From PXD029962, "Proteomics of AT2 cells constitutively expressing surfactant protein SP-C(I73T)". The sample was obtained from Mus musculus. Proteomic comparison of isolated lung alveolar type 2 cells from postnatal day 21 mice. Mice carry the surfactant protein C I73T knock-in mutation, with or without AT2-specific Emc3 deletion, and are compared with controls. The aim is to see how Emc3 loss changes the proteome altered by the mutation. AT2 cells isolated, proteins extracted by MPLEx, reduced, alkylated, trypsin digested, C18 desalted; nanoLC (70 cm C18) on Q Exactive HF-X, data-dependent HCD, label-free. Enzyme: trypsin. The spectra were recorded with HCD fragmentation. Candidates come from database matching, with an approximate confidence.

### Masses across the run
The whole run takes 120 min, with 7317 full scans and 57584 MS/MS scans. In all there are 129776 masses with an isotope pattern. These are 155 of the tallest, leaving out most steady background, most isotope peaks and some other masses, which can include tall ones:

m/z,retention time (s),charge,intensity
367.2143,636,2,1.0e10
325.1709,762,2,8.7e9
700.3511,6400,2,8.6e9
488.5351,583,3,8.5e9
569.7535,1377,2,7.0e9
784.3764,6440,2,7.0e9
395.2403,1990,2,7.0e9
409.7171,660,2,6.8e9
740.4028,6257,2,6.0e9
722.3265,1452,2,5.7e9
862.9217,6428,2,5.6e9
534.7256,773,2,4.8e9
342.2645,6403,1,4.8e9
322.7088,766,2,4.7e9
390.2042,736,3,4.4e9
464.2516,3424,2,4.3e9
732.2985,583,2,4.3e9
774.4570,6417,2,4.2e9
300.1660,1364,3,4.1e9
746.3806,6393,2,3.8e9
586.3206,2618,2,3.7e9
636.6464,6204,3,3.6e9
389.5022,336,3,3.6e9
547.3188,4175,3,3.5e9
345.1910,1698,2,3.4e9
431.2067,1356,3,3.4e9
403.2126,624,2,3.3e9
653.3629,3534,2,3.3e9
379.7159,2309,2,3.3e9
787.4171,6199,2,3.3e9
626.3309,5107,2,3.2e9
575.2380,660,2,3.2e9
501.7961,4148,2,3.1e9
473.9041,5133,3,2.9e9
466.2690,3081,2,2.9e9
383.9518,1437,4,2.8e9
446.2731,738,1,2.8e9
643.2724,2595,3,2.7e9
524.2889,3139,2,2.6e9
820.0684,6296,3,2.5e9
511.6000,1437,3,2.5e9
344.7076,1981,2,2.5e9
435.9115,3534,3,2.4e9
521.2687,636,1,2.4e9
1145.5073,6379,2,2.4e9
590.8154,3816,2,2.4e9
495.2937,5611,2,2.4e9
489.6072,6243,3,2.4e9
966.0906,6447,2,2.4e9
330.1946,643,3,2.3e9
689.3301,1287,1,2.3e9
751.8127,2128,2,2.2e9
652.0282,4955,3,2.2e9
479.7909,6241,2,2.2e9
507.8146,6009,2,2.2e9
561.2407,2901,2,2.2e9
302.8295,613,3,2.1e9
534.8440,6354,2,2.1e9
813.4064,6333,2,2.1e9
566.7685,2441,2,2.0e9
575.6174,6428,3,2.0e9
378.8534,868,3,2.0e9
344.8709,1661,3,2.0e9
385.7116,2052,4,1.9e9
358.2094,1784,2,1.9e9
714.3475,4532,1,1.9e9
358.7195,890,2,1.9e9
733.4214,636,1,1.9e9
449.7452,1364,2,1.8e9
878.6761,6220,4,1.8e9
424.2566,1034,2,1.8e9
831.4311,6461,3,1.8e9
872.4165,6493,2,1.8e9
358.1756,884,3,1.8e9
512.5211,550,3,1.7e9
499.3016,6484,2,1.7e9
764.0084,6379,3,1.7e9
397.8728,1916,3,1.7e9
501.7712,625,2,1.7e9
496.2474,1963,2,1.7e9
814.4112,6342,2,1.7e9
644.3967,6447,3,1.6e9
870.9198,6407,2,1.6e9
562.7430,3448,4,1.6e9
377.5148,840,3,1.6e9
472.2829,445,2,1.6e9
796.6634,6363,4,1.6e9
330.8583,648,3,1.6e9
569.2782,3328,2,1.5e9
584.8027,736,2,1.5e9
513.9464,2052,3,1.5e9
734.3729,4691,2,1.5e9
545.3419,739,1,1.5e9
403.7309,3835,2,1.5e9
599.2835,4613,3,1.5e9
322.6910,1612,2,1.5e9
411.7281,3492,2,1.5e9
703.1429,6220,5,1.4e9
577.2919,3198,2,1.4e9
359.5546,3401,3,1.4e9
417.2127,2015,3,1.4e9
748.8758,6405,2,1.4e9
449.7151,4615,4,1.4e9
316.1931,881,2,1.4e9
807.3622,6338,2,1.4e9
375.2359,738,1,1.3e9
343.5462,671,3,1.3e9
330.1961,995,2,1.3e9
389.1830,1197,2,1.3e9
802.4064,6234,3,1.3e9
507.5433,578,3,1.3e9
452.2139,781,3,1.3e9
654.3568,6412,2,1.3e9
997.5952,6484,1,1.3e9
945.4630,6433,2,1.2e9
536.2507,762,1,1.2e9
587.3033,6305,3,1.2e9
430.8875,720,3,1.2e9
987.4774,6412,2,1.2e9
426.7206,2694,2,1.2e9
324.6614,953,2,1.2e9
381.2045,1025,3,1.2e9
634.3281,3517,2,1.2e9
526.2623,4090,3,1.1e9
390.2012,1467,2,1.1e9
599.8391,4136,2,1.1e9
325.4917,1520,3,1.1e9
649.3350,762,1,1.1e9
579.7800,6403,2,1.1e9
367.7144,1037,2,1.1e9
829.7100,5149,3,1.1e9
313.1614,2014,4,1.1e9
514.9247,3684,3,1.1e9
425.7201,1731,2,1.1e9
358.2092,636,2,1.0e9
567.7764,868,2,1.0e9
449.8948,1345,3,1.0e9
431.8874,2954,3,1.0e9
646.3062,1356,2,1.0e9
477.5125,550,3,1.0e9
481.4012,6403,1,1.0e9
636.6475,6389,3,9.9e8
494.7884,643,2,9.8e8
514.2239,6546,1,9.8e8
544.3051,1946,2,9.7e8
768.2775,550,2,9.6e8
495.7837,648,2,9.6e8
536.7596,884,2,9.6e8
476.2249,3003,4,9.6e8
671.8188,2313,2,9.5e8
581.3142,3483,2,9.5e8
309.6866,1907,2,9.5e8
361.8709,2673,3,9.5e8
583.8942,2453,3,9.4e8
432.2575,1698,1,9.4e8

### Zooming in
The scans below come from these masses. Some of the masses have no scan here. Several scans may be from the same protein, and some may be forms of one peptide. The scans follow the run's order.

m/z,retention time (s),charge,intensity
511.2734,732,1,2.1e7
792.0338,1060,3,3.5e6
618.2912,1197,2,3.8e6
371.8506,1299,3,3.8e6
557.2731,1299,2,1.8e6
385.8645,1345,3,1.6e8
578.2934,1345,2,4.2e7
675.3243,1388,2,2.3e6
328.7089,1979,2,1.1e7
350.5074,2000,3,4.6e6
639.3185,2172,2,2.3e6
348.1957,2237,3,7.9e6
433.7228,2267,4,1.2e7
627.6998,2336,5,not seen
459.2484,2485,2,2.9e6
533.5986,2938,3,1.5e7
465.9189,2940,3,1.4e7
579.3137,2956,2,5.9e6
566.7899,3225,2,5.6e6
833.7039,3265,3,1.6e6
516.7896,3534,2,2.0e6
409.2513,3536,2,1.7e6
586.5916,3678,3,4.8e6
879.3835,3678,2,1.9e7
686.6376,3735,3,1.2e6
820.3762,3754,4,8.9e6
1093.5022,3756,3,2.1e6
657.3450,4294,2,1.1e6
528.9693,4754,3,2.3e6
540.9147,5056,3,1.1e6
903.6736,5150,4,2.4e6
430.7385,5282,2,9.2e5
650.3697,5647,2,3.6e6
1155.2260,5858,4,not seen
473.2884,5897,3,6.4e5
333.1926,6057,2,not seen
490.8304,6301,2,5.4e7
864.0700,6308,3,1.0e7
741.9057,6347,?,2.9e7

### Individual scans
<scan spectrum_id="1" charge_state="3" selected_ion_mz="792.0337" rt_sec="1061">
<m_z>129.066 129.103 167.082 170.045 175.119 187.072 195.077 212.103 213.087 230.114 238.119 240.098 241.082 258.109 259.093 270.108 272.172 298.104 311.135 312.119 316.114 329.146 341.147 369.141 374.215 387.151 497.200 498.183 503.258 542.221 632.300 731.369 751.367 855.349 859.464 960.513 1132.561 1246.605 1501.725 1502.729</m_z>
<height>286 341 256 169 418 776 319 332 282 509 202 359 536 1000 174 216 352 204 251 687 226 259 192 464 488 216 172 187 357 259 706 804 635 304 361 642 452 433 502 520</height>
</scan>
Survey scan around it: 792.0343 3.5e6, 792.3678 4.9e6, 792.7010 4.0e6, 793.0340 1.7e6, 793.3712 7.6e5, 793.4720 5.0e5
Shortlist:
  QEAGEEGTAPSANGDTKVEEAQR (secure, 99%)
Protein: High mobility group nucleosome-binding domain-containing protein 3 (Hmgn3, Q9DCB1)
Annotated peaks: internal AG at 129.066, y1+ at 175.119, internal GE at 187.072, a2+ at 230.114, b2-H2O+ at 240.098, b2-NH3+ at 241.082, b2+ at 258.109, internal EE at 259.093, internal GEE-H2O at 298.104, b3-H2O+ at 311.135, b3-NH3+ at 312.119, internal GEE at 316.114, b3+ at 329.146, b4-NH3+ at 369.141, y3+ at 374.215, internal EAGE at 387.151, b5-H2O+ at 497.200, b5-NH3+ at 498.183, y4+ at 503.258, internal PSANGD at 542.221, y5+ at 632.300, y6+ at 731.369, y14++ at 751.367, b9-H2O+ at 855.349, y7+ at 859.464, y8+ at 960.513, y10+ at 1132.561, y11+ at 1246.605, y14+ at 1501.725, y14+ isotope at 1502.729

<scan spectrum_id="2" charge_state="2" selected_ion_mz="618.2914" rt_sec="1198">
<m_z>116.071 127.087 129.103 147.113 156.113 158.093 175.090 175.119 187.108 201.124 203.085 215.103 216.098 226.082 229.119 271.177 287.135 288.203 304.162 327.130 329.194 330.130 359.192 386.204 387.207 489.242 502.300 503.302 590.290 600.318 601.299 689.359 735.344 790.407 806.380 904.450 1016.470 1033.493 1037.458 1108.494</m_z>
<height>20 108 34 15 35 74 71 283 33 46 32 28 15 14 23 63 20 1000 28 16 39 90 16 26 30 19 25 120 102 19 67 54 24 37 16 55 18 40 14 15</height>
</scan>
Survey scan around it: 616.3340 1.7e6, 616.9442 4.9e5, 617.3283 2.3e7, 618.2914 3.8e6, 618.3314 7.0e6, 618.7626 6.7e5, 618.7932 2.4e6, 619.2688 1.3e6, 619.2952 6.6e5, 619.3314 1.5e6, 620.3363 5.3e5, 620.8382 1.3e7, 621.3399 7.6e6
Shortlist:
  AMENTVTNAER (secure, 99%)
Protein: CBY1-interacting BAR domain-containing protein 2 (Cibar2, Q3V2J0)
Annotated peaks: y1-NH3+ at 158.093, a2+ at 175.090, y1+ at 175.119, b2+ at 203.085, y2-NH3+ at 287.135, y2+ at 304.162, internal VTNA at 386.204, y4+ at 489.242, y5+ at 590.290, y6+ at 689.359, y7+ at 790.407, y8+ at 904.450, y9-NH3+ at 1016.470, y9+ at 1033.493

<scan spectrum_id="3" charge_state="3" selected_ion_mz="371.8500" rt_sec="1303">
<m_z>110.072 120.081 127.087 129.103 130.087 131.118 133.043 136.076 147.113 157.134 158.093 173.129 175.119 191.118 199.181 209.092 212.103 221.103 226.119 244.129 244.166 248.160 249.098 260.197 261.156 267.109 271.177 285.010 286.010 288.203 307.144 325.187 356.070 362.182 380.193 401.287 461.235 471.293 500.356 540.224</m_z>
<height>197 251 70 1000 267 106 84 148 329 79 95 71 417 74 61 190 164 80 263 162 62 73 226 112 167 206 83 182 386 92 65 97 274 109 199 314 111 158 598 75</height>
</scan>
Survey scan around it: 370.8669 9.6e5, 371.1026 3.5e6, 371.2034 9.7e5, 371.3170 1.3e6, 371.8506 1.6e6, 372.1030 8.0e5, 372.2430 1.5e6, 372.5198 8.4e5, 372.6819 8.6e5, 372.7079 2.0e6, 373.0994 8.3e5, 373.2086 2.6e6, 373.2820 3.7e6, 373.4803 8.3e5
Shortlist:
  EHLC[Carbamidomethyl]LAENK (secure, 99%)
Protein: Testis-specific gene 10 protein (Tsga10, Q6NY15)
Annotated peaks: immonium H at 110.072, y1-H2O+ at 129.103, y1-NH3+ at 130.087, immonium C(cam) at 133.043, y1+ at 147.113, y2-NH3+ at 244.129, b2-H2O+ at 249.098, y2+ at 261.156, b2+ at 267.109, b3-H2O+ at 362.182, b3+ at 380.193, y4+ at 461.235, b4+ at 540.224

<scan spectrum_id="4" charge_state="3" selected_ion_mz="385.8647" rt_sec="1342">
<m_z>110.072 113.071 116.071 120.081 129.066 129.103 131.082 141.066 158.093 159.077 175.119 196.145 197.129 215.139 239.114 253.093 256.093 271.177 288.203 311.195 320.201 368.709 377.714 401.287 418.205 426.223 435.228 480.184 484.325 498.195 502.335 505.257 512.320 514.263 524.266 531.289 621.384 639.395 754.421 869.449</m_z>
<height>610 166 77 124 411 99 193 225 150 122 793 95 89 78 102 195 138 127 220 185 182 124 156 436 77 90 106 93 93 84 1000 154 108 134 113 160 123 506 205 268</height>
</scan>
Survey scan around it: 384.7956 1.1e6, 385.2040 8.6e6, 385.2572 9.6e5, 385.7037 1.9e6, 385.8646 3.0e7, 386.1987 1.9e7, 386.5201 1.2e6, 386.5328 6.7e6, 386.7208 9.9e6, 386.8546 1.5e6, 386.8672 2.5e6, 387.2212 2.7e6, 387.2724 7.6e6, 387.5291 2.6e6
Shortlist:
  GAGTDDHTLIR (secure, 99%)
Protein: Annexin A5 (Anxa5, P48036)
Annotated peaks: immonium H at 110.072, b2+ at 129.066, internal GT-CO at 131.082, internal GT-H2O at 141.066, a3+ at 158.093, internal GT at 159.077, y1+ at 175.119, internal TL-H2O at 197.129, internal TL at 215.139, internal HT at 239.114, internal DH at 253.093, y2-NH3+ at 271.177, y2+ at 288.203, y5-H2O++ at 311.195, y5++ at 320.201, y6-H2O++ at 368.709, y6++ at 377.714, y3+ at 401.287, y7-H2O++ at 426.223, y7++ at 435.228, y4-H2O+ at 484.325, y4+ at 502.335, y9-H2O++ at 505.257, y9++ at 514.263, y5-H2O+ at 621.384, y5+ at 639.395, y6+ at 754.421, y7+ at 869.449

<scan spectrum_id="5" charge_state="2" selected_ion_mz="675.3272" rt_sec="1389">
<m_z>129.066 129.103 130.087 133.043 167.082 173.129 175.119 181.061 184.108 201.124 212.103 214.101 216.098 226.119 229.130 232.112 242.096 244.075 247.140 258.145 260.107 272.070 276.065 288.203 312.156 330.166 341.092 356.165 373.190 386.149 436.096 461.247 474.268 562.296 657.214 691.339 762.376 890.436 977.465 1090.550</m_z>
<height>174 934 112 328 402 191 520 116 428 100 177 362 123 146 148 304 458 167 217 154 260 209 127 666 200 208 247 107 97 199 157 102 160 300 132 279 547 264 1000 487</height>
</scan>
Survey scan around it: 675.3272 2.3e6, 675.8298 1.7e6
Shortlist:
  QMISQAETSAQR (secure, 99%)
Protein: CBY1-interacting BAR domain-containing protein 2 (Cibar2, Q3V2J0)
Annotated peaks: internal IS-CO at 173.129, y1+ at 175.119, internal IS at 201.124, internal SQ at 216.098, a2+ at 232.112, b2-H2O+ at 242.096, b2+ at 260.107, b3-NH3+ at 356.165, b3+ at 373.190, y4+ at 461.247, y5+ at 562.296, y6+ at 691.339, y7+ at 762.376, y8+ at 890.436, y9+ at 977.465, y10+ at 1090.550

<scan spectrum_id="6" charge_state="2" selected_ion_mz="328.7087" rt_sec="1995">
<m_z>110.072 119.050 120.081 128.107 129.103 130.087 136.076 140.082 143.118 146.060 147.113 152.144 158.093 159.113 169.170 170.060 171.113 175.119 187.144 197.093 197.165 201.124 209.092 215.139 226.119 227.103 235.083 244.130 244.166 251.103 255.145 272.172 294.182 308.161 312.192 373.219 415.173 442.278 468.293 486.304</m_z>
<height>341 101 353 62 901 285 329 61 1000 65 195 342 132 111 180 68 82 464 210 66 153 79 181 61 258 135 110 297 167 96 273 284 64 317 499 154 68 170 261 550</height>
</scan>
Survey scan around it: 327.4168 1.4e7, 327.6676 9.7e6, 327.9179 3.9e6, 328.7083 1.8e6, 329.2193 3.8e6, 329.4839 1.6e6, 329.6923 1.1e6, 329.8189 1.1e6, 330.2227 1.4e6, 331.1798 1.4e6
Shortlist: no peptide assigned

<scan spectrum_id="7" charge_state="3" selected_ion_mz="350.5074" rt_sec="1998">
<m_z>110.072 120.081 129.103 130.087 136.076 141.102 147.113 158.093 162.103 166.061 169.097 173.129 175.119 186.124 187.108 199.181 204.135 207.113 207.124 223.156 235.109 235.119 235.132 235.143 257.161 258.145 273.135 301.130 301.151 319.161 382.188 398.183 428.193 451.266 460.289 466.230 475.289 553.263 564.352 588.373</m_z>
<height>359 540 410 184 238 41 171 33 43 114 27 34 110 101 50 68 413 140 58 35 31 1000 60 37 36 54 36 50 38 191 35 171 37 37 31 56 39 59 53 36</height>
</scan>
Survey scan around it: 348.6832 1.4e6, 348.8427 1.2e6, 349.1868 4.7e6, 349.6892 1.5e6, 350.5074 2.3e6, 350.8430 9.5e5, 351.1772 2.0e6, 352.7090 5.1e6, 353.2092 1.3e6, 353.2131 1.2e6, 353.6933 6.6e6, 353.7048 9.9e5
Shortlist:
  PHYVSFDGK (secure, 99%)
Protein: Mucin-2 (Fcgbp, E9Q9C6)
Annotated peaks: immonium H at 110.072, immonium F at 120.081, y1-H2O+ at 129.103, y1-NH3+ at 130.087, immonium Y at 136.076, y1+ at 147.113, y2-H2O+ at 186.124, y2-NH3+ at 187.108, y2+ at 204.135, internal SF-CO at 207.113, a2+ at 207.124, internal SF at 235.109, b2+ at 235.119, internal HY-CO at 273.135, internal HY at 301.130, y3-H2O+ at 301.151, y3+ at 319.161, b3+ at 398.183, y4+ at 466.230, y5+ at 553.263

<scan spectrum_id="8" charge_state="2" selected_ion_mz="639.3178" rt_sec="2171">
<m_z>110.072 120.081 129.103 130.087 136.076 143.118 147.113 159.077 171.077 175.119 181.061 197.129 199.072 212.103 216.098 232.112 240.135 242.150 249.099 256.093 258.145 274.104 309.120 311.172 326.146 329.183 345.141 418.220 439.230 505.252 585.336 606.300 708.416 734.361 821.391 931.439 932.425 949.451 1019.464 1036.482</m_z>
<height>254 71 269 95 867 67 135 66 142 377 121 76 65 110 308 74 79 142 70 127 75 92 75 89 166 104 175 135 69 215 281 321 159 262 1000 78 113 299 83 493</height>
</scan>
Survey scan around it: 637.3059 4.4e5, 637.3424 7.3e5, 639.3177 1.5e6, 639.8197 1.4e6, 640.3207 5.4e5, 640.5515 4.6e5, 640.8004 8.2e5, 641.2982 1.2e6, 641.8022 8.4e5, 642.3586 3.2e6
Shortlist:
  AGLSQSQTSGWR (secure, 99%)
Protein: Leucine-rich repeat neuronal protein 4 (Lrrn4, P59383)
Annotated peaks: y1+ at 175.119, internal SQ at 216.098, internal GLS-H2O at 240.135, b3+ at 242.150, internal GLS at 258.145, b4-H2O+ at 311.172, b4+ at 329.183, y3+ at 418.220, b5-H2O+ at 439.230, y4+ at 505.252, y5+ at 606.300, y6+ at 734.361, y7+ at 821.391, y8-H2O+ at 931.439, y8-NH3+ at 932.425, y8+ at 949.451, y9-NH3+ at 1019.464, y9+ at 1036.482

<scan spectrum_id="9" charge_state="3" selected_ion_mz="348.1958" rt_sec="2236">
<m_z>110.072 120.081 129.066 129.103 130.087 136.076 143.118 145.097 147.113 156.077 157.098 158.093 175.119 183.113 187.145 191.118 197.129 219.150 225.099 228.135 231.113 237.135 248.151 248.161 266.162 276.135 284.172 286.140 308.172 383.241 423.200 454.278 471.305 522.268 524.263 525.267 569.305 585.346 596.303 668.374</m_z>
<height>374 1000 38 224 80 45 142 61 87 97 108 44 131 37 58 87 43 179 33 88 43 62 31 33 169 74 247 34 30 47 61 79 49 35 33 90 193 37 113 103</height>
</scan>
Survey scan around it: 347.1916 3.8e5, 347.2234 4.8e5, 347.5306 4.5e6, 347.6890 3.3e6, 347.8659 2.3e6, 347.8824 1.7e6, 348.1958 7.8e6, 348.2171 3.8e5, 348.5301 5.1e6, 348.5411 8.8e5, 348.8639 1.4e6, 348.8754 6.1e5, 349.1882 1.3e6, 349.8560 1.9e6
Shortlist:
  VGAFVDAVHK (secure, 99%)
Protein: Uroporphyrinogen decarboxylase (Urod, P70697)
Annotated peaks: immonium H at 110.072, immonium F at 120.081, internal GA at 129.066, a2+ at 129.103, y1-NH3+ at 130.087, y1+ at 147.113, b2+ at 157.098, b3+ at 228.135, internal VH at 237.135, y2-H2O+ at 266.162, internal GAF at 276.135, y2+ at 284.172, internal VDA at 286.140, internal AVH at 308.172, y3+ at 383.241, internal DAVH at 423.200, y4+ at 454.278, y5+ at 569.305, y6+ at 668.374

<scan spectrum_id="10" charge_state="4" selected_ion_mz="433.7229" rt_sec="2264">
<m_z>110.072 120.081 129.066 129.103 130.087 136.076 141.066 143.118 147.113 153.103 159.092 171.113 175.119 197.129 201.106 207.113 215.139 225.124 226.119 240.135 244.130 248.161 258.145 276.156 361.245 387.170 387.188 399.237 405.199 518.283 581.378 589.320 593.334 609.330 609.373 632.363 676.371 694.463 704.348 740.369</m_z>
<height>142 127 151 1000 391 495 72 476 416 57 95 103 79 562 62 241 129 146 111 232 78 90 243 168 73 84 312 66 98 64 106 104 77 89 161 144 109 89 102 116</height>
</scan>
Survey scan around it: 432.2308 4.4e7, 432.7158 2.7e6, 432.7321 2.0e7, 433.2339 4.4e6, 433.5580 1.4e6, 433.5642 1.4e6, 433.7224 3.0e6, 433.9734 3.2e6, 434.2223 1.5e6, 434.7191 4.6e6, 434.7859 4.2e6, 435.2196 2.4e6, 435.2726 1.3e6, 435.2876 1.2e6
Shortlist:
  ELGLEKDDKDAIEEK (probable, 90%)
Protein: Lon protease homolog, mitochondrial (Lonp1, Q8CGK3)
Annotated peaks: y1-H2O+ at 129.103, y1-NH3+ at 130.087, y1+ at 147.113, a2+ at 215.139, b2-H2O+ at 225.124, y2-H2O+ at 258.145, y2+ at 276.156, y3-H2O+ at 387.188, y3+ at 405.199, y4+ at 518.283, y5+ at 589.320, y6+ at 704.348

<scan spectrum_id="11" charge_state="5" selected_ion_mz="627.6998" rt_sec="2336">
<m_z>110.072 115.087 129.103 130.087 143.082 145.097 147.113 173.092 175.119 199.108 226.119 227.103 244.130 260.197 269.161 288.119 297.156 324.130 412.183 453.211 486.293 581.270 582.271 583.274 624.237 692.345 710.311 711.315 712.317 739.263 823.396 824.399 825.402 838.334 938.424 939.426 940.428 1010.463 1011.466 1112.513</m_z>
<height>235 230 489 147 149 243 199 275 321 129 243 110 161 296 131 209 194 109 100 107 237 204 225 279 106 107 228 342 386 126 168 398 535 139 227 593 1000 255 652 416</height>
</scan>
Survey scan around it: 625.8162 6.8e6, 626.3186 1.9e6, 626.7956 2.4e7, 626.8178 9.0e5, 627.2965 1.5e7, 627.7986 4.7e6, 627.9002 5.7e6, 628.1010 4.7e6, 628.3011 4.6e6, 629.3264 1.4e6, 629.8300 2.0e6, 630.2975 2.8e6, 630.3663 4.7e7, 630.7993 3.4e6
Shortlist:
  VDAHENGDQGKLQEETGEEEARPEPELK (uncertain, 60%)
Protein: Chloride intracellular channel protein 6 (Clic6, Q8BHB9), if the peptide is right
Annotated peaks: immonium H at 110.072, y1-H2O+ at 129.103, y1-NH3+ at 130.087, y1+ at 147.113, y2+ at 260.197, y4+ at 486.293, y12++ at 692.345, b8+ at 838.334
Probably co-isolated: AATADLEQYDR, charge 2, m/z 626.80; its peaks: b2+ at 143.082, y1+ at 175.119, b3+ at 244.130, y3+ at 453.211, y4+ at 581.270, y5+ at 710.311, y6+ at 823.396, y7+ at 938.424

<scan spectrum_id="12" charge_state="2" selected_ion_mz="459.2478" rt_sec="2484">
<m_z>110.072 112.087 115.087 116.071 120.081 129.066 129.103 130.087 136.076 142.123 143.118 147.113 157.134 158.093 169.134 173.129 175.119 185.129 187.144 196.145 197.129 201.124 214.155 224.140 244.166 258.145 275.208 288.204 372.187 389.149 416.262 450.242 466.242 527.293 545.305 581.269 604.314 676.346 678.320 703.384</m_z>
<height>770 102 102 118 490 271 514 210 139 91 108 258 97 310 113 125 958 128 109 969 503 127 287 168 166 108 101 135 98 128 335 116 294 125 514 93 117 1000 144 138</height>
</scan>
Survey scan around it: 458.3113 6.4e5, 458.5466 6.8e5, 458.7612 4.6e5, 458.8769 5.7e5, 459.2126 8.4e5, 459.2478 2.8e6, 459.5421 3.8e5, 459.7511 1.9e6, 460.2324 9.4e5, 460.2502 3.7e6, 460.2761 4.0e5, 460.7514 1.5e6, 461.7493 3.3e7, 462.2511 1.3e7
Shortlist:
  QIMEQLR (secure, 99%)
Protein: Testis-specific gene 10 protein (Tsga10, Q6NY15)
Annotated peaks: immonium R-NH3 at 112.087, y1-NH3+ at 158.093, y1+ at 175.119, a2+ at 214.155, b2-H2O+ at 224.140, y2+ at 288.204, internal MEQ at 389.149, y3+ at 416.262, prec-H2O++ at 450.242, y4-H2O+ at 527.293, y4+ at 545.305, y5+ at 676.346

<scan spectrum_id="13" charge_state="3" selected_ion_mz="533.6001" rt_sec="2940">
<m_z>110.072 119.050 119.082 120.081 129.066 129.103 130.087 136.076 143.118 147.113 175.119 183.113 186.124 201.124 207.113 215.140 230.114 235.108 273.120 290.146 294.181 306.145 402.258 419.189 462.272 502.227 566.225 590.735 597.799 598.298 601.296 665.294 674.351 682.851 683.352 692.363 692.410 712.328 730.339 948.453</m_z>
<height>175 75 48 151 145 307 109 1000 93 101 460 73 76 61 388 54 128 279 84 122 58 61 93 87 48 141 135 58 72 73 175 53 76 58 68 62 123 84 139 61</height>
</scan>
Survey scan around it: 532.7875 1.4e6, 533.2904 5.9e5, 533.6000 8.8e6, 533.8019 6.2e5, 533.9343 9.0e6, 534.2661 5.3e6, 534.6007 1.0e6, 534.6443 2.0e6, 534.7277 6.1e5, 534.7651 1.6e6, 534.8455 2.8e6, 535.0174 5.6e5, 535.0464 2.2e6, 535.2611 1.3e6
Shortlist:
  YAAVTQFEATDARR (uncertain, 45%)
Protein: Puromycin-sensitive aminopeptidase (Npepps, Q11011), if the peptide is right
Annotated peaks: immonium F at 120.081, immonium Y at 136.076, y1+ at 175.119, internal VT-H2O at 183.113, internal VT at 201.124, a2+ at 207.113, internal TQ at 230.114, b2+ at 235.108, b3+ at 306.145, y3+ at 402.258, y10++ at 597.799, y10++ isotope at 598.298, y12++ at 682.851, y12++ isotope at 683.352, y8-NH3+ at 948.453

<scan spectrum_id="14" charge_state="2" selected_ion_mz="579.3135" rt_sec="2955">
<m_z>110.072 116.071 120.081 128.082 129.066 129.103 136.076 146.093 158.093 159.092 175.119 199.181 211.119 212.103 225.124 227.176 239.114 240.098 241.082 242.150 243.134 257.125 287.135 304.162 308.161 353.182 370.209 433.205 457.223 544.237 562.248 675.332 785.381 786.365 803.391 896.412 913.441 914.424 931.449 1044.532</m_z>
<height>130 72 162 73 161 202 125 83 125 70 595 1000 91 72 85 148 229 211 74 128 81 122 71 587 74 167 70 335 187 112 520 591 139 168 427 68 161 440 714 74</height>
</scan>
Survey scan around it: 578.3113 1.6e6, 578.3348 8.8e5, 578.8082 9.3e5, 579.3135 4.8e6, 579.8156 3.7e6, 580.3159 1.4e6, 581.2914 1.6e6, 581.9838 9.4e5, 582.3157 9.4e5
Shortlist:
  LIQQLEEER (secure, 99%)
Protein: Shootin-1 (Shtn1, Q8K2Q9)
Annotated peaks: y1-NH3+ at 158.093, y1+ at 175.119, a2+ at 199.181, internal LE-H2O at 225.124, b2+ at 227.176, internal IQ at 242.150, internal LE at 243.134, internal QQ at 257.125, y2-NH3+ at 287.135, y2+ at 304.162, internal IQQ at 370.209, y3+ at 433.205, y7-H2O++ at 457.223, y4-H2O+ at 544.237, y4+ at 562.248, y5+ at 675.332, y6-H2O+ at 785.381, y6-NH3+ at 786.365, y6+ at 803.391, y7-H2O+ at 913.441, y7-NH3+ at 914.424, y7+ at 931.449, y8+ at 1044.532

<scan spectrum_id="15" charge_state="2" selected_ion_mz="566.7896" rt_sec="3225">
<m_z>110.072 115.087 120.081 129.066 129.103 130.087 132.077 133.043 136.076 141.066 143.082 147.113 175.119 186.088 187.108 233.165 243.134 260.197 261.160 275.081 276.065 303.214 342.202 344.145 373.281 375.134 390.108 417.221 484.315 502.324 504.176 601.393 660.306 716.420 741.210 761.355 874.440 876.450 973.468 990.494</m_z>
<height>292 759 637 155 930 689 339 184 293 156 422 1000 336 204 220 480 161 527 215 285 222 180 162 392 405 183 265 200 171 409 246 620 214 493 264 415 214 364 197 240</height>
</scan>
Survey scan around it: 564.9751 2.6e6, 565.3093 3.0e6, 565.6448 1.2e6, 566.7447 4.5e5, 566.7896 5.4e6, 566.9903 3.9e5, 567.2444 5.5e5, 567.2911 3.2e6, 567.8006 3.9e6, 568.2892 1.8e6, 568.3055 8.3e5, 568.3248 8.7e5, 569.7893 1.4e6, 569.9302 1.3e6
Shortlist:
  AANC[Carbamidomethyl]DVELLK (secure, 99%)
Protein: Testis-specific gene 10 protein (Tsga10, Q6NY15)
Annotated peaks: a2+ at 115.087, y1-H2O+ at 129.103, y1-NH3+ at 130.087, immonium C(cam) at 133.043, b2+ at 143.082, y1+ at 147.113, internal AN at 186.088, internal EL at 243.134, y2+ at 260.197, internal NC[Carbamidomethyl] at 275.081, internal C[Carbamidomethyl]D at 276.065, internal VEL at 342.202, internal DVE at 344.145, y3+ at 373.281, internal C[Carbamidomethyl]DV at 375.134, internal NC[Carbamidomethyl]D at 390.108, y4-H2O+ at 484.315, y4+ at 502.324, internal C[Carbamidomethyl]DVE at 504.176, y5+ at 601.393, y6+ at 716.420, y7+ at 876.450, y8-NH3+ at 973.468, y8+ at 990.494

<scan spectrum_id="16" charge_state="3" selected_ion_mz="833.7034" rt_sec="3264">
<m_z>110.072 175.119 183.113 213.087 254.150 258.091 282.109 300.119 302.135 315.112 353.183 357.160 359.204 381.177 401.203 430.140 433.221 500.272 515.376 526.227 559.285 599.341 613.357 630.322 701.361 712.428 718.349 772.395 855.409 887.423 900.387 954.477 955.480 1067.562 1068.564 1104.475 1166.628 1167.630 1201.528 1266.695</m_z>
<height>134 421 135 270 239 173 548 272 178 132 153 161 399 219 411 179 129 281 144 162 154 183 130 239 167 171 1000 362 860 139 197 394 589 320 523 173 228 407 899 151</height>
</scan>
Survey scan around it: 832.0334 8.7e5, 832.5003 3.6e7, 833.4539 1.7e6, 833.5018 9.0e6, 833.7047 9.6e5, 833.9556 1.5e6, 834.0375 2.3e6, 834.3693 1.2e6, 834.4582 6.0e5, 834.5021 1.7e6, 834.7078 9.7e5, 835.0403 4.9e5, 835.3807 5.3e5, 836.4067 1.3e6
Shortlist:
  QTAQDPC[Carbamidomethyl]VPDSVPGC[Carbamidomethyl]DAAAAEPSR (probable, 90%)
Protein: RNA cytosine C(5)-methyltransferase NSUN2 (Nsun2, Q1HFZ0)
Annotated peaks: y1+ at 175.119, b2-NH3+ at 213.087, internal VPG at 254.150, internal PDS-H2O at 282.109, internal PDS at 300.119, internal DSV at 302.135, internal PGC[Carbamidomethyl] at 315.112, internal PC[Carbamidomethyl]V at 357.160, y3+ at 359.204, internal PGC[Carbamidomethyl]D at 430.140, b5-H2O+ at 526.227, y5+ at 559.285, y6+ at 630.322, y7+ at 701.361, y8+ at 772.395, y9+ at 887.423, b8+ at 900.387, y11+ at 1104.475, y12+ at 1201.528

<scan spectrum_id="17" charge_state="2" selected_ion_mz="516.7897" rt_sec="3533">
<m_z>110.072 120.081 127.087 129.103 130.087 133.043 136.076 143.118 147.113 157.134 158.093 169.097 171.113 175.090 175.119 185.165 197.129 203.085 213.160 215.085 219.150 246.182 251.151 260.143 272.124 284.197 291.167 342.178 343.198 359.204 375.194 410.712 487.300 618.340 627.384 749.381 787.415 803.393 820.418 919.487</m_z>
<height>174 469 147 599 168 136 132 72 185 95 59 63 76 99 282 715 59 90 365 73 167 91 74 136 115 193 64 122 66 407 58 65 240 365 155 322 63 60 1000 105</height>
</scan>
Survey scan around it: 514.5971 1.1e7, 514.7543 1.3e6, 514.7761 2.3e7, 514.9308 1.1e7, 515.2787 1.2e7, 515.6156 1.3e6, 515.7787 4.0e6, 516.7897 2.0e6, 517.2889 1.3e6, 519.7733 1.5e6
Shortlist:
  IVAMMKPSR (secure, 99%)
Protein: Annexin A5 (Anxa5, P48036)
Annotated peaks: internal VA-CO at 143.118, y1-NH3+ at 158.093, internal VA at 171.113, internal AM-CO at 175.090, y1+ at 175.119, a2+ at 185.165, internal AM at 203.085, b2+ at 213.160, internal MK at 260.143, b3+ at 284.197, y3-NH3+ at 342.178, y3+ at 359.204, y6++ at 375.194, y7++ at 410.712, y4+ at 487.300, y5+ at 618.340, y6+ at 749.381, y7-NH3+ at 803.393, y7+ at 820.418, y8+ at 919.487

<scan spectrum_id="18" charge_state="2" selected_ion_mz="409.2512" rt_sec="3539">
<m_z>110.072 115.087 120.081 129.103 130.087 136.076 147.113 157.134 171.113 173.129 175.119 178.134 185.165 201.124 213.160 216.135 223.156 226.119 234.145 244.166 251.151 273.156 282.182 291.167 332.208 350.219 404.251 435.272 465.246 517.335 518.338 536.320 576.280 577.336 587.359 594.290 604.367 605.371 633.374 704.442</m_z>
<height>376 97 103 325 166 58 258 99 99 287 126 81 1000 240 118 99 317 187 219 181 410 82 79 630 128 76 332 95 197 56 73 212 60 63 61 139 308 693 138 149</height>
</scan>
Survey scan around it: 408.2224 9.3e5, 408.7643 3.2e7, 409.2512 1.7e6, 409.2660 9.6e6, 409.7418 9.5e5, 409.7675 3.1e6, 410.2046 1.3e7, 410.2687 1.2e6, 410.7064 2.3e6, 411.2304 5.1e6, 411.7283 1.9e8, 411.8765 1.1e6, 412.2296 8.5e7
Shortlist:
  IAPTFIR (probable, 90%)
Protein: Protein adenylyltransferase SelO, mitochondrial (Selenoo, Q9DBC0)
Annotated peaks: immonium F at 120.081, a2+ at 157.134, y1+ at 175.119, b3+ at 282.182, y3+ at 435.272, y4+ at 536.320, y5+ at 633.374

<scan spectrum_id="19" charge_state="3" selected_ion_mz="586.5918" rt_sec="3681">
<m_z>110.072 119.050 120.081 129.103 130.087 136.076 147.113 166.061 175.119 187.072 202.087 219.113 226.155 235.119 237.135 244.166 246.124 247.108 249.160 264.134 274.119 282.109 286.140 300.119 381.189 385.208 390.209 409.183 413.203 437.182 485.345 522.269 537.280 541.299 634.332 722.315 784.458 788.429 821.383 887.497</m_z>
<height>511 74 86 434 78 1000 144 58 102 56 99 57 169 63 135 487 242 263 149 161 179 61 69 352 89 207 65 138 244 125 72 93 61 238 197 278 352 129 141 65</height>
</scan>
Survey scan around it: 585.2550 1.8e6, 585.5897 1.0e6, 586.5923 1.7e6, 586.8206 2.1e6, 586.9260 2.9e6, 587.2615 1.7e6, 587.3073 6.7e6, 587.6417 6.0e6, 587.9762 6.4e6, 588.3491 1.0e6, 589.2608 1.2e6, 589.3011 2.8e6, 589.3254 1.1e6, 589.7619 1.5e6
Shortlist:
  AGYDGESIGNC[Carbamidomethyl]PFSQR (probable, 90%)
Protein: Chloride intracellular channel protein 6 (Clic6, Q8BHB9)
Annotated peaks: immonium F at 120.081, immonium Y at 136.076, y1+ at 175.119, a3+ at 264.134, b3-H2O+ at 274.119, y3+ at 390.209, y4+ at 537.280, y5+ at 634.332

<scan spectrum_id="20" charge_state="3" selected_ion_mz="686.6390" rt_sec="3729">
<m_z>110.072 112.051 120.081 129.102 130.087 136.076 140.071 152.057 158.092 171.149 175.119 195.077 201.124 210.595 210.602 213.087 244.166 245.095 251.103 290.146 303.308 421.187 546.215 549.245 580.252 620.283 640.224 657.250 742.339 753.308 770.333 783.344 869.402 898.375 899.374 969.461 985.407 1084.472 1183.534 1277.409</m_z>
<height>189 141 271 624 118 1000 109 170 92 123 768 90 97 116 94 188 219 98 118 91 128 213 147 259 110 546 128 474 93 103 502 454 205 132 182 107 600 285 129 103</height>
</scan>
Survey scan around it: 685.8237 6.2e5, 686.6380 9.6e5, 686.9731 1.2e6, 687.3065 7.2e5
Shortlist: not identified

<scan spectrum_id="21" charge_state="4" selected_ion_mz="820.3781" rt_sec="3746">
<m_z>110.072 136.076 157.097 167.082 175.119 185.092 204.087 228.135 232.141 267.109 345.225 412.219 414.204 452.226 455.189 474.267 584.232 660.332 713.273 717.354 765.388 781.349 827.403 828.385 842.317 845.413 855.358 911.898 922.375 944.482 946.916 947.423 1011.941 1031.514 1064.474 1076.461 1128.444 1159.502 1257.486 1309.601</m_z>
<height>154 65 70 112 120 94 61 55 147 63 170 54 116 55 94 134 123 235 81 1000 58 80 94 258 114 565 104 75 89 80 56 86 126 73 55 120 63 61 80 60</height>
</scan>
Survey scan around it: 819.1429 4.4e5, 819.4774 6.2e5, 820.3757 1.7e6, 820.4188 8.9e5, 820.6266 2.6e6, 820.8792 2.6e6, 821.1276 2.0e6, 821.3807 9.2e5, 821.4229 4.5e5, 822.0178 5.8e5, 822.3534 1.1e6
Shortlist:
  STEHEEESQAELSNHLAEEPSVQGGEELGR (secure, 99%)
Protein: Chloride intracellular channel protein 6 (Clic6, Q8BHB9)
Annotated peaks: immonium H at 110.072, internal PS-CO at 157.097, internal PS-H2O at 167.082, y1+ at 175.119, internal PS at 185.092, internal VQ at 228.135, y2+ at 232.141, internal EH at 267.109, y3+ at 345.225, internal PSVQ at 412.219, y8-H2O++ at 414.204, internal LSNH at 452.226, b4+ at 455.189, y4+ at 474.267, b5+ at 584.232, y6+ at 660.332, b6+ at 713.273, y7+ at 717.354, y8-H2O+ at 827.403, y8-NH3+ at 828.385, b7+ at 842.317, y8+ at 845.413, y9+ at 944.482, b17++ at 946.916, b17++ isotope at 947.423, y10+ at 1031.514, b10+ at 1128.444, b11+ at 1257.486

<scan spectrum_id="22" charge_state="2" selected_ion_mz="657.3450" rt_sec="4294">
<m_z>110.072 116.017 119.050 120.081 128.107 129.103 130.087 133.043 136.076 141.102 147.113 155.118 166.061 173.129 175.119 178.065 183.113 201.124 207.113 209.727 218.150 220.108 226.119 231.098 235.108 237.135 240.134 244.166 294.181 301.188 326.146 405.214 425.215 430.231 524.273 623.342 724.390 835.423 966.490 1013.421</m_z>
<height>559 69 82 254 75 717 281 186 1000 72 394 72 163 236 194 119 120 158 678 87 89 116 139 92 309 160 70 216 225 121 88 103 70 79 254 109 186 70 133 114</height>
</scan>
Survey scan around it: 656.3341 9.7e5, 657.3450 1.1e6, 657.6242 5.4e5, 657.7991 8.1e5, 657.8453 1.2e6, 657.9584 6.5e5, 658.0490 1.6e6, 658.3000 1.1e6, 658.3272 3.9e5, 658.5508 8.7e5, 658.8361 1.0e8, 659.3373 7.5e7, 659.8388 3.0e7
Shortlist:
  AYLNQTVTEFK (secure, 99%)
Protein: Ubiquitin carboxyl-terminal hydrolase 47 (Usp47, Q8BY87)
Annotated peaks: immonium F at 120.081, y1-H2O+ at 129.103, y1-NH3+ at 130.087, immonium Y at 136.076, y1+ at 147.113, internal TV-CO at 173.129, internal TV-H2O at 183.113, internal TV at 201.124, a2+ at 207.113, internal TE at 231.098, b2+ at 235.108, y2+ at 294.181, y3-H2O+ at 405.214, internal QTVT at 430.231, y4+ at 524.273, y5+ at 623.342, y6+ at 724.390, y7-NH3+ at 835.423, y8+ at 966.490

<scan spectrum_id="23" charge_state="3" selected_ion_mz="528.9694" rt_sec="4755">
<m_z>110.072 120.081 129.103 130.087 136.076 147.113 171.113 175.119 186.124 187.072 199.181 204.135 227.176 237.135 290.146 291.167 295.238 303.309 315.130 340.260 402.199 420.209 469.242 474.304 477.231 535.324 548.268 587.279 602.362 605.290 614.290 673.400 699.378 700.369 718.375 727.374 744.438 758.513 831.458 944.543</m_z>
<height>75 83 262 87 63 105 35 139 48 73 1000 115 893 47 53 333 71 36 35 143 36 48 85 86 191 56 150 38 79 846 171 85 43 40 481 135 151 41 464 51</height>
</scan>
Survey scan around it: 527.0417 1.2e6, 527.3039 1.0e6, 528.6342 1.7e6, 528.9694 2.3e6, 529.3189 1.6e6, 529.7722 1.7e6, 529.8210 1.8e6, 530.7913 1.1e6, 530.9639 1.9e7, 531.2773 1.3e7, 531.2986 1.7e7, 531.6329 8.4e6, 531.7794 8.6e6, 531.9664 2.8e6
Shortlist:
  QREAELLAAQSLVR at M+1 (probable, 90%)
Protein: Huntingtin-interacting protein 1-related protein (Hip1r, Q9JKY5)
Annotated peaks: y1+ at 175.119, y4+ at 474.304, y5+ at 602.362, b5+ at 614.290, y6+ at 673.400, a6+ at 699.378, b6+ at 727.374, y7+ at 744.438

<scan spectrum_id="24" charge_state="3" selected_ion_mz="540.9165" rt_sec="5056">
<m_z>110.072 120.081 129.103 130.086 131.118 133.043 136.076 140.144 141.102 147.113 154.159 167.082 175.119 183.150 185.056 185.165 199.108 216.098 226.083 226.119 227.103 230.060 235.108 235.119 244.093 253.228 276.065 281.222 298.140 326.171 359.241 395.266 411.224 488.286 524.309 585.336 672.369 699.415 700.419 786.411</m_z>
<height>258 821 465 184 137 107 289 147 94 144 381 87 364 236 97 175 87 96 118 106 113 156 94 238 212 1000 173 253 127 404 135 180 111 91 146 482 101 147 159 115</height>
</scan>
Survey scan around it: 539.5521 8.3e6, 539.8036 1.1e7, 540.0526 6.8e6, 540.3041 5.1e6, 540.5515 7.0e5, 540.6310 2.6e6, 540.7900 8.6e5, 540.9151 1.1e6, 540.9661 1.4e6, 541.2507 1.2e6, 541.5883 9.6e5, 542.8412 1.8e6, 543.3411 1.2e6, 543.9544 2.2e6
Shortlist:
  C[Carbamidomethyl]DPIDFSNSPEALR (secure, 99%)
Protein: Very long chain fatty acid elongase 1 (Elovl1, Q9JLJ5)
Annotated peaks: immonium F at 120.081, a1+ at 133.043, y1+ at 175.119, b2+ at 276.065, internal PEA at 298.140, internal DPI at 326.171, y3+ at 359.241, internal PEAL at 411.224, y4+ at 488.286, y5+ at 585.336, y6+ at 672.369, y7+ at 786.411

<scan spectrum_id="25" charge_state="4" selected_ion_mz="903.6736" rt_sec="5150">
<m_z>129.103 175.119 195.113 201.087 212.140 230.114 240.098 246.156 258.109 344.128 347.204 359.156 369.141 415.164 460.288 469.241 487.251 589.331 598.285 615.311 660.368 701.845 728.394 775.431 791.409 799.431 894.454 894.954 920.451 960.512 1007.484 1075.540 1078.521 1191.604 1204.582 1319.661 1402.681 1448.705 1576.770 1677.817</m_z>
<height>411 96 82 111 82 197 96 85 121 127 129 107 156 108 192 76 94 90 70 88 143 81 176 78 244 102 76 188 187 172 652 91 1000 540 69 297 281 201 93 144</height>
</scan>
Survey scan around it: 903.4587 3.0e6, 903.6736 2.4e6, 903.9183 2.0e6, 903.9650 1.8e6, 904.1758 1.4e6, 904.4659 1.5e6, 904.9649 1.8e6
Shortlist:
  QTMAEVFEKEQSIC[Carbamidomethyl]AAEEQPTEDGQSDANKIK (uncertain, 60%)
Protein: Translocation protein SEC63 homolog (Sec63, Q8VHE0), if the peptide is right
Annotated peaks: y1-H2O+ at 129.103, b2+ at 230.114, b3-NH3+ at 344.128, b4-NH3+ at 415.164, y13++ at 701.845, y7+ at 775.431, y9+ at 960.512, y10+ at 1075.540, y11+ at 1204.582, y13+ at 1402.681
Probably co-isolated: KTQEQLASEMAELTAR, charge 2, m/z 903.46; its peaks: y1+ at 175.119, y2+ at 246.156, y3+ at 347.204, y4+ at 460.288, b4+ at 487.251, y5+ at 589.331, b5+ at 615.311, y6+ at 660.368, b6+ at 728.394, y7+ at 791.409, b7+ at 799.431, y8+ at 920.451, y9+ at 1007.484, y10+ at 1078.521, y11+ at 1191.604, y12+ at 1319.661, y13+ at 1448.705, y14+ at 1576.770, y15+ at 1677.817

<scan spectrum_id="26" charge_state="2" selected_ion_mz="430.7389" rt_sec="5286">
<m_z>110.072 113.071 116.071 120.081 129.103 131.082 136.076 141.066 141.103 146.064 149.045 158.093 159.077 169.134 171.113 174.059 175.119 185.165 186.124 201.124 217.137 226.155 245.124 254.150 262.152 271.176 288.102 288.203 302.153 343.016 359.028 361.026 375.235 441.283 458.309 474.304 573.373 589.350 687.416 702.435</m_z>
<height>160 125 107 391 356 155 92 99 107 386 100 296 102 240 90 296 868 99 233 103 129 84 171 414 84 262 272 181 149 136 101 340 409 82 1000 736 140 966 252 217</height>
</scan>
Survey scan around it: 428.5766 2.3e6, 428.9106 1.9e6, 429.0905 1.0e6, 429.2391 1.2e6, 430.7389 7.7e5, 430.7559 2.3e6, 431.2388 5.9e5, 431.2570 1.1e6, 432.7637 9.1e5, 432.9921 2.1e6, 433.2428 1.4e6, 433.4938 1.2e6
Shortlist:
  [Acetyl]-MNVVLSR (secure, 99%)
Protein: CBY1-interacting BAR domain-containing protein 2 (Cibar2, Q3V2J0)
Annotated peaks: a1+ at 146.064, y1-NH3+ at 158.093, b1+ at 174.059, y1+ at 175.119, y2-NH3+ at 245.124, y2+ at 262.152, b2+ at 288.102, y3+ at 375.235, y4+ at 474.304, y5+ at 573.373, y6+ at 687.416

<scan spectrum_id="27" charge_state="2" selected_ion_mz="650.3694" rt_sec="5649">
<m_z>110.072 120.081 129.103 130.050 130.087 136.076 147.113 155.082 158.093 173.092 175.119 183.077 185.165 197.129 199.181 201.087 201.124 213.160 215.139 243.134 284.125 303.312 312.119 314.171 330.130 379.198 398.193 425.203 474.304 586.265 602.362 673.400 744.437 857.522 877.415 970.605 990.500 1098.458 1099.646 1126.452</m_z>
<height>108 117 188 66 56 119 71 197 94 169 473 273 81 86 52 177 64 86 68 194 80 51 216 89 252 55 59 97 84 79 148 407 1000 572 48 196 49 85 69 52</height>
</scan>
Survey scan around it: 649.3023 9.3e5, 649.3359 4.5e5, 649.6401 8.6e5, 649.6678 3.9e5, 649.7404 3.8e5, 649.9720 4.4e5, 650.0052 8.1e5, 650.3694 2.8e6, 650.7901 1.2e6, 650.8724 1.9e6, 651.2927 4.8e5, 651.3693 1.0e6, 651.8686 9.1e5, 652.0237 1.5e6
Shortlist:
  EAELLAAQSLVR (secure, 99%)
Protein: Huntingtin-interacting protein 1-related protein (Hip1r, Q9JKY5)
Annotated peaks: y1-NH3+ at 158.093, a2+ at 173.092, y1+ at 175.119, b2-H2O+ at 183.077, internal LV-CO at 185.165, b2+ at 201.087, internal SL at 201.124, internal LV at 213.160, internal EL-CO at 215.139, internal EL at 243.134, b3-H2O+ at 312.119, internal AEL at 314.171, b3+ at 330.130, b4-H2O+ at 425.203, y4+ at 474.304, y5+ at 602.362, y6+ at 673.400, y7+ at 744.437, y8+ at 857.522, y9+ at 970.605, y10+ at 1099.646

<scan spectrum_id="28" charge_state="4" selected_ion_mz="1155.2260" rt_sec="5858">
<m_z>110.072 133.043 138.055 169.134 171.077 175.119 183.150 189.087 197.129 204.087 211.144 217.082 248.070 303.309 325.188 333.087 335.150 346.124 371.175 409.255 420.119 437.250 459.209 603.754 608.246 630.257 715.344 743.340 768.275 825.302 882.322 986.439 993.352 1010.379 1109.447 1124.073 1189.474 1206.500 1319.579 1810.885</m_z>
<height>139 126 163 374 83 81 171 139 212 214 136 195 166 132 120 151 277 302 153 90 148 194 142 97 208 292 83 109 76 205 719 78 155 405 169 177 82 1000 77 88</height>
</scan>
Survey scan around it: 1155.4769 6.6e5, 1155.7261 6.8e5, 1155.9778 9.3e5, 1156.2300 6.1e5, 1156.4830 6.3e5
Shortlist:
  SEELC[Carbamidomethyl]PLTC[Carbamidomethyl]PPNSHYEQC[Carbamidomethyl]SYGC[Carbamidomethyl]PLSC[Carbamidomethyl]GDLPVQGGC[Carbamidomethyl]GSEC[Carbamidomethyl]R (probable, 90%)
Protein: Mucin-2 (Fcgbp, E9Q9C6)
Annotated peaks: immonium H at 110.072, immonium C(cam) at 133.043, internal PV-CO at 169.134, y1+ at 175.119, internal PL-CO at 183.150, a2+ at 189.087, internal PV at 197.129, internal PL at 211.144, b2+ at 217.082, internal C[Carbamidomethyl]S at 248.070, internal PVQ at 325.188, internal C[Carbamidomethyl]GD at 333.087, y2+ at 335.150, b3+ at 346.124, internal LC[Carbamidomethyl]P at 371.175, internal SC[Carbamidomethyl]GD at 420.119, b4+ at 459.209, y11++ at 603.754, y5+ at 608.246, internal PLSC[Carbamidomethyl]GD at 630.257, y6+ at 768.275, y7+ at 825.302, y8+ at 882.322, y9-NH3+ at 993.352, y9+ at 1010.379, y10+ at 1109.447, y11-NH3+ at 1189.474, y11+ at 1206.500, y12+ at 1319.579

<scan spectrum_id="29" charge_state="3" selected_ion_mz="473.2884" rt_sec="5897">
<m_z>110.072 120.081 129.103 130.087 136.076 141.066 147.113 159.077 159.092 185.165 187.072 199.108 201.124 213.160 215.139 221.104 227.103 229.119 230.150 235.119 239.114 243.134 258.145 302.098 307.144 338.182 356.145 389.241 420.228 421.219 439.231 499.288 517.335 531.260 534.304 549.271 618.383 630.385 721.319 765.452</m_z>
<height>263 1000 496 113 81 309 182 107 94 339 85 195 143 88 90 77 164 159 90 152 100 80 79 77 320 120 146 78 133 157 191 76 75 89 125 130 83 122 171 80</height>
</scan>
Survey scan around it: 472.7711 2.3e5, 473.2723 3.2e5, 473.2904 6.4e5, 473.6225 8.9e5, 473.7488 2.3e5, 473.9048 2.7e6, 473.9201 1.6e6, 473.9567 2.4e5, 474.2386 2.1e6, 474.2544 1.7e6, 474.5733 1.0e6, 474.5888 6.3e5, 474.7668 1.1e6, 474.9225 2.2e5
Shortlist: no confident match
Some peaks fit a peptide that may have been co-isolated: SLHTLFGDELC[Carbamidomethyl]K, charge 3, m/z 473.90; its peaks: y1+ at 147.113, b2+ at 201.124, y2+ at 307.144, b3+ at 338.182, y3+ at 420.228, b4+ at 439.231, y4+ at 549.271, y6+ at 721.319

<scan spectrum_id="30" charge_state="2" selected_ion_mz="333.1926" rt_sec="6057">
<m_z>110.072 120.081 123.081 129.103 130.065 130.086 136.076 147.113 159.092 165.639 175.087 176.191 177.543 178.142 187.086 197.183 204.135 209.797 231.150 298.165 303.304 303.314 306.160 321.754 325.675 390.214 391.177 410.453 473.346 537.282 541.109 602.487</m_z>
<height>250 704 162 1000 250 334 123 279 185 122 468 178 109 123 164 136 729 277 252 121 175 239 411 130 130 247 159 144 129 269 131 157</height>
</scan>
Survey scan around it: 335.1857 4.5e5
Shortlist: unknown

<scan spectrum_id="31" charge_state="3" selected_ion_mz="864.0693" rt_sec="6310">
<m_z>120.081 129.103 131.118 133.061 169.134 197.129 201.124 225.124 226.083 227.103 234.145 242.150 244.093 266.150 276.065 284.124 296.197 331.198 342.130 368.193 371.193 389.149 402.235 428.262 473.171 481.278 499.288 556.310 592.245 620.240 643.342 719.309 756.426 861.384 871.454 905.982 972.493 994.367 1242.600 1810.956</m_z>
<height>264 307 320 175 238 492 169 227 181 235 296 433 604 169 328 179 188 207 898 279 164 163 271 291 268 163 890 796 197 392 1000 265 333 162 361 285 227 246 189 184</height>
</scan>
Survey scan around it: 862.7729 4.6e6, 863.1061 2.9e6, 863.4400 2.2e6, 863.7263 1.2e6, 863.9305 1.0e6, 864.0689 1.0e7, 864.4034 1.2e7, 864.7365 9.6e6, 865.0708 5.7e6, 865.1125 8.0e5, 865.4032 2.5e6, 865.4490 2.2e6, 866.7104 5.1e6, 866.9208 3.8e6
Shortlist:
  IQPEDMFVC[Carbamidomethyl]DINEQDISGPPASK (probable, 90%)
Protein: Methylthioribulose-1-phosphate dehydratase (Apip, Q9WVQ5)
Annotated peaks: immonium F at 120.081, y1-H2O+ at 129.103, internal IS at 201.124, b2-NH3+ at 225.124, internal NE-H2O at 226.083, internal PE at 227.103, y2+ at 234.145, b2+ at 242.150, internal NE at 244.093, internal PPA at 266.150, internal C[Carbamidomethyl]D at 276.065, internal PED at 342.130, internal C[Carbamidomethyl]DI at 389.149, y4+ at 402.235, internal PEDM at 473.171, y5-H2O+ at 481.278, y5+ at 499.288, y6+ at 556.310, internal PEDMF at 620.240, y7+ at 643.342, internal PEDMFV at 719.309, y8+ at 756.426, b7+ at 861.384, y9+ at 871.454, y12+ at 1242.600

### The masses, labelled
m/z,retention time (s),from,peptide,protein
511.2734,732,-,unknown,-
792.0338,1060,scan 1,QEAGEEGTAPSANGDTKVEEAQR,Hmgn3
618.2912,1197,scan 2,AMENTVTNAER,Cibar2
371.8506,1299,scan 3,EHLC[Carbamidomethyl]LAENK,Tsga10
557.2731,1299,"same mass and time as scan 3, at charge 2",EHLC[Carbamidomethyl]LAENK,Tsga10
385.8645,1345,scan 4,GAGTDDHTLIR,Anxa5
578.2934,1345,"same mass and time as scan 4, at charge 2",GAGTDDHTLIR,Anxa5
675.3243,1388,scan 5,QMISQAETSAQR,Cibar2
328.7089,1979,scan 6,unknown,-
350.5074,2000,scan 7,PHYVSFDGK,Fcgbp
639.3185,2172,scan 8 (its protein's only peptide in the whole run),AGLSQSQTSGWR,Lrrn4 (rests on one peptide)
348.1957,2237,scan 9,VGAFVDAVHK,Urod
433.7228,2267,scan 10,ELGLEKDDKDAIEEK,Lonp1
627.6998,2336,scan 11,VDAHENGDQGKLQEETGEEEARPEPELK (uncertain),"Clic6, if the peptide is right"
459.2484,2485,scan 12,QIMEQLR,Tsga10
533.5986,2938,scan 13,YAAVTQFEATDARR (only a guess),"Npepps, if the peptide is right"
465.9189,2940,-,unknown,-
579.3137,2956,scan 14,LIQQLEEER,Shtn1
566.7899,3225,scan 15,AANC[Carbamidomethyl]DVELLK,Tsga10
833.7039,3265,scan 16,QTAQDPC[Carbamidomethyl]VPDSVPGC[Carbamidomethyl]DAAAAEPSR,Nsun2
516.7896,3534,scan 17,IVAMMKPSR,Anxa5
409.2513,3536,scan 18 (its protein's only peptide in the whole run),IAPTFIR,Selenoo (rests on one peptide)
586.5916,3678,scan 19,AGYDGESIGNC[Carbamidomethyl]PFSQR,Clic6
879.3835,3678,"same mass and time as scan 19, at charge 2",AGYDGESIGNC[Carbamidomethyl]PFSQR,Clic6
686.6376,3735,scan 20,unknown,-
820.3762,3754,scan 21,STEHEEESQAELSNHLAEEPSVQGGEELGR,Clic6
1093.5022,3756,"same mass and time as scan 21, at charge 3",STEHEEESQAELSNHLAEEPSVQGGEELGR,Clic6
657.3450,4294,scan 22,AYLNQTVTEFK,Usp47
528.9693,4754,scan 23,QREAELLAAQSLVR at M+1,Hip1r
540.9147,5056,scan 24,C[Carbamidomethyl]DPIDFSNSPEALR,Elovl1
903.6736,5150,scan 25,QTMAEVFEKEQSIC[Carbamidomethyl]AAEEQPTEDGQSDANKIK (uncertain),"Sec63, if the peptide is right"
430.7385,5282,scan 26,[Acetyl]-MNVVLSR,Cibar2
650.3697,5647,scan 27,EAELLAAQSLVR,Hip1r
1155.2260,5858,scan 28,SEELC[Carbamidomethyl]PLTC[Carbamidomethyl]PPNSHYEQC[Carbamidomethyl]SYGC[Carbamidomethyl]PLSC[Carbamidomethyl]GDLPVQGGC[Carbamidomethyl]GSEC[Carbamidomethyl]R,Fcgbp
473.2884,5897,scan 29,unknown,-
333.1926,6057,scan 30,unknown,-
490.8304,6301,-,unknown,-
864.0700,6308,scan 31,IQPEDMFVC[Carbamidomethyl]DINEQDISGPPASK,Apip
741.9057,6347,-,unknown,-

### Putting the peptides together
- Scans 2, 5 and 26: 3 peptides of CBY1-interacting BAR domain-containing protein 2 (Cibar2, Q3V2J0). These scans cover residues 1-7, 13-23 and 140-151 of its 292 residues.
- Scans 3, 12 and 15: 3 peptides of Testis-specific gene 10 protein (Tsga10, Q6NY15). These scans cover residues 18-27, 412-418 and 597-605 of its 697 residues.
- Scans 4 and 17: 2 peptides of Annexin A5 (Anxa5, P48036). These scans cover residues 79-87 and 259-269 of its 319 residues.
- Scans 7 and 28: 2 peptides of Mucin-2 (Fcgbp, E9Q9C6). These scans cover residues 454-462 and 712-751 of its 2583 residues.
- Scans 19 and 21: 2 peptides of Chloride intracellular channel protein 6 (Clic6, Q8BHB9). These scans cover residues 312-341 and 369-384 of its 596 residues. Scan 11 may belong here too.
- Scans 23 and 27: 2 peptides of Huntingtin-interacting protein 1-related protein (Hip1r, Q9JKY5). These scans cover residues 565-578 of its 1068 residues.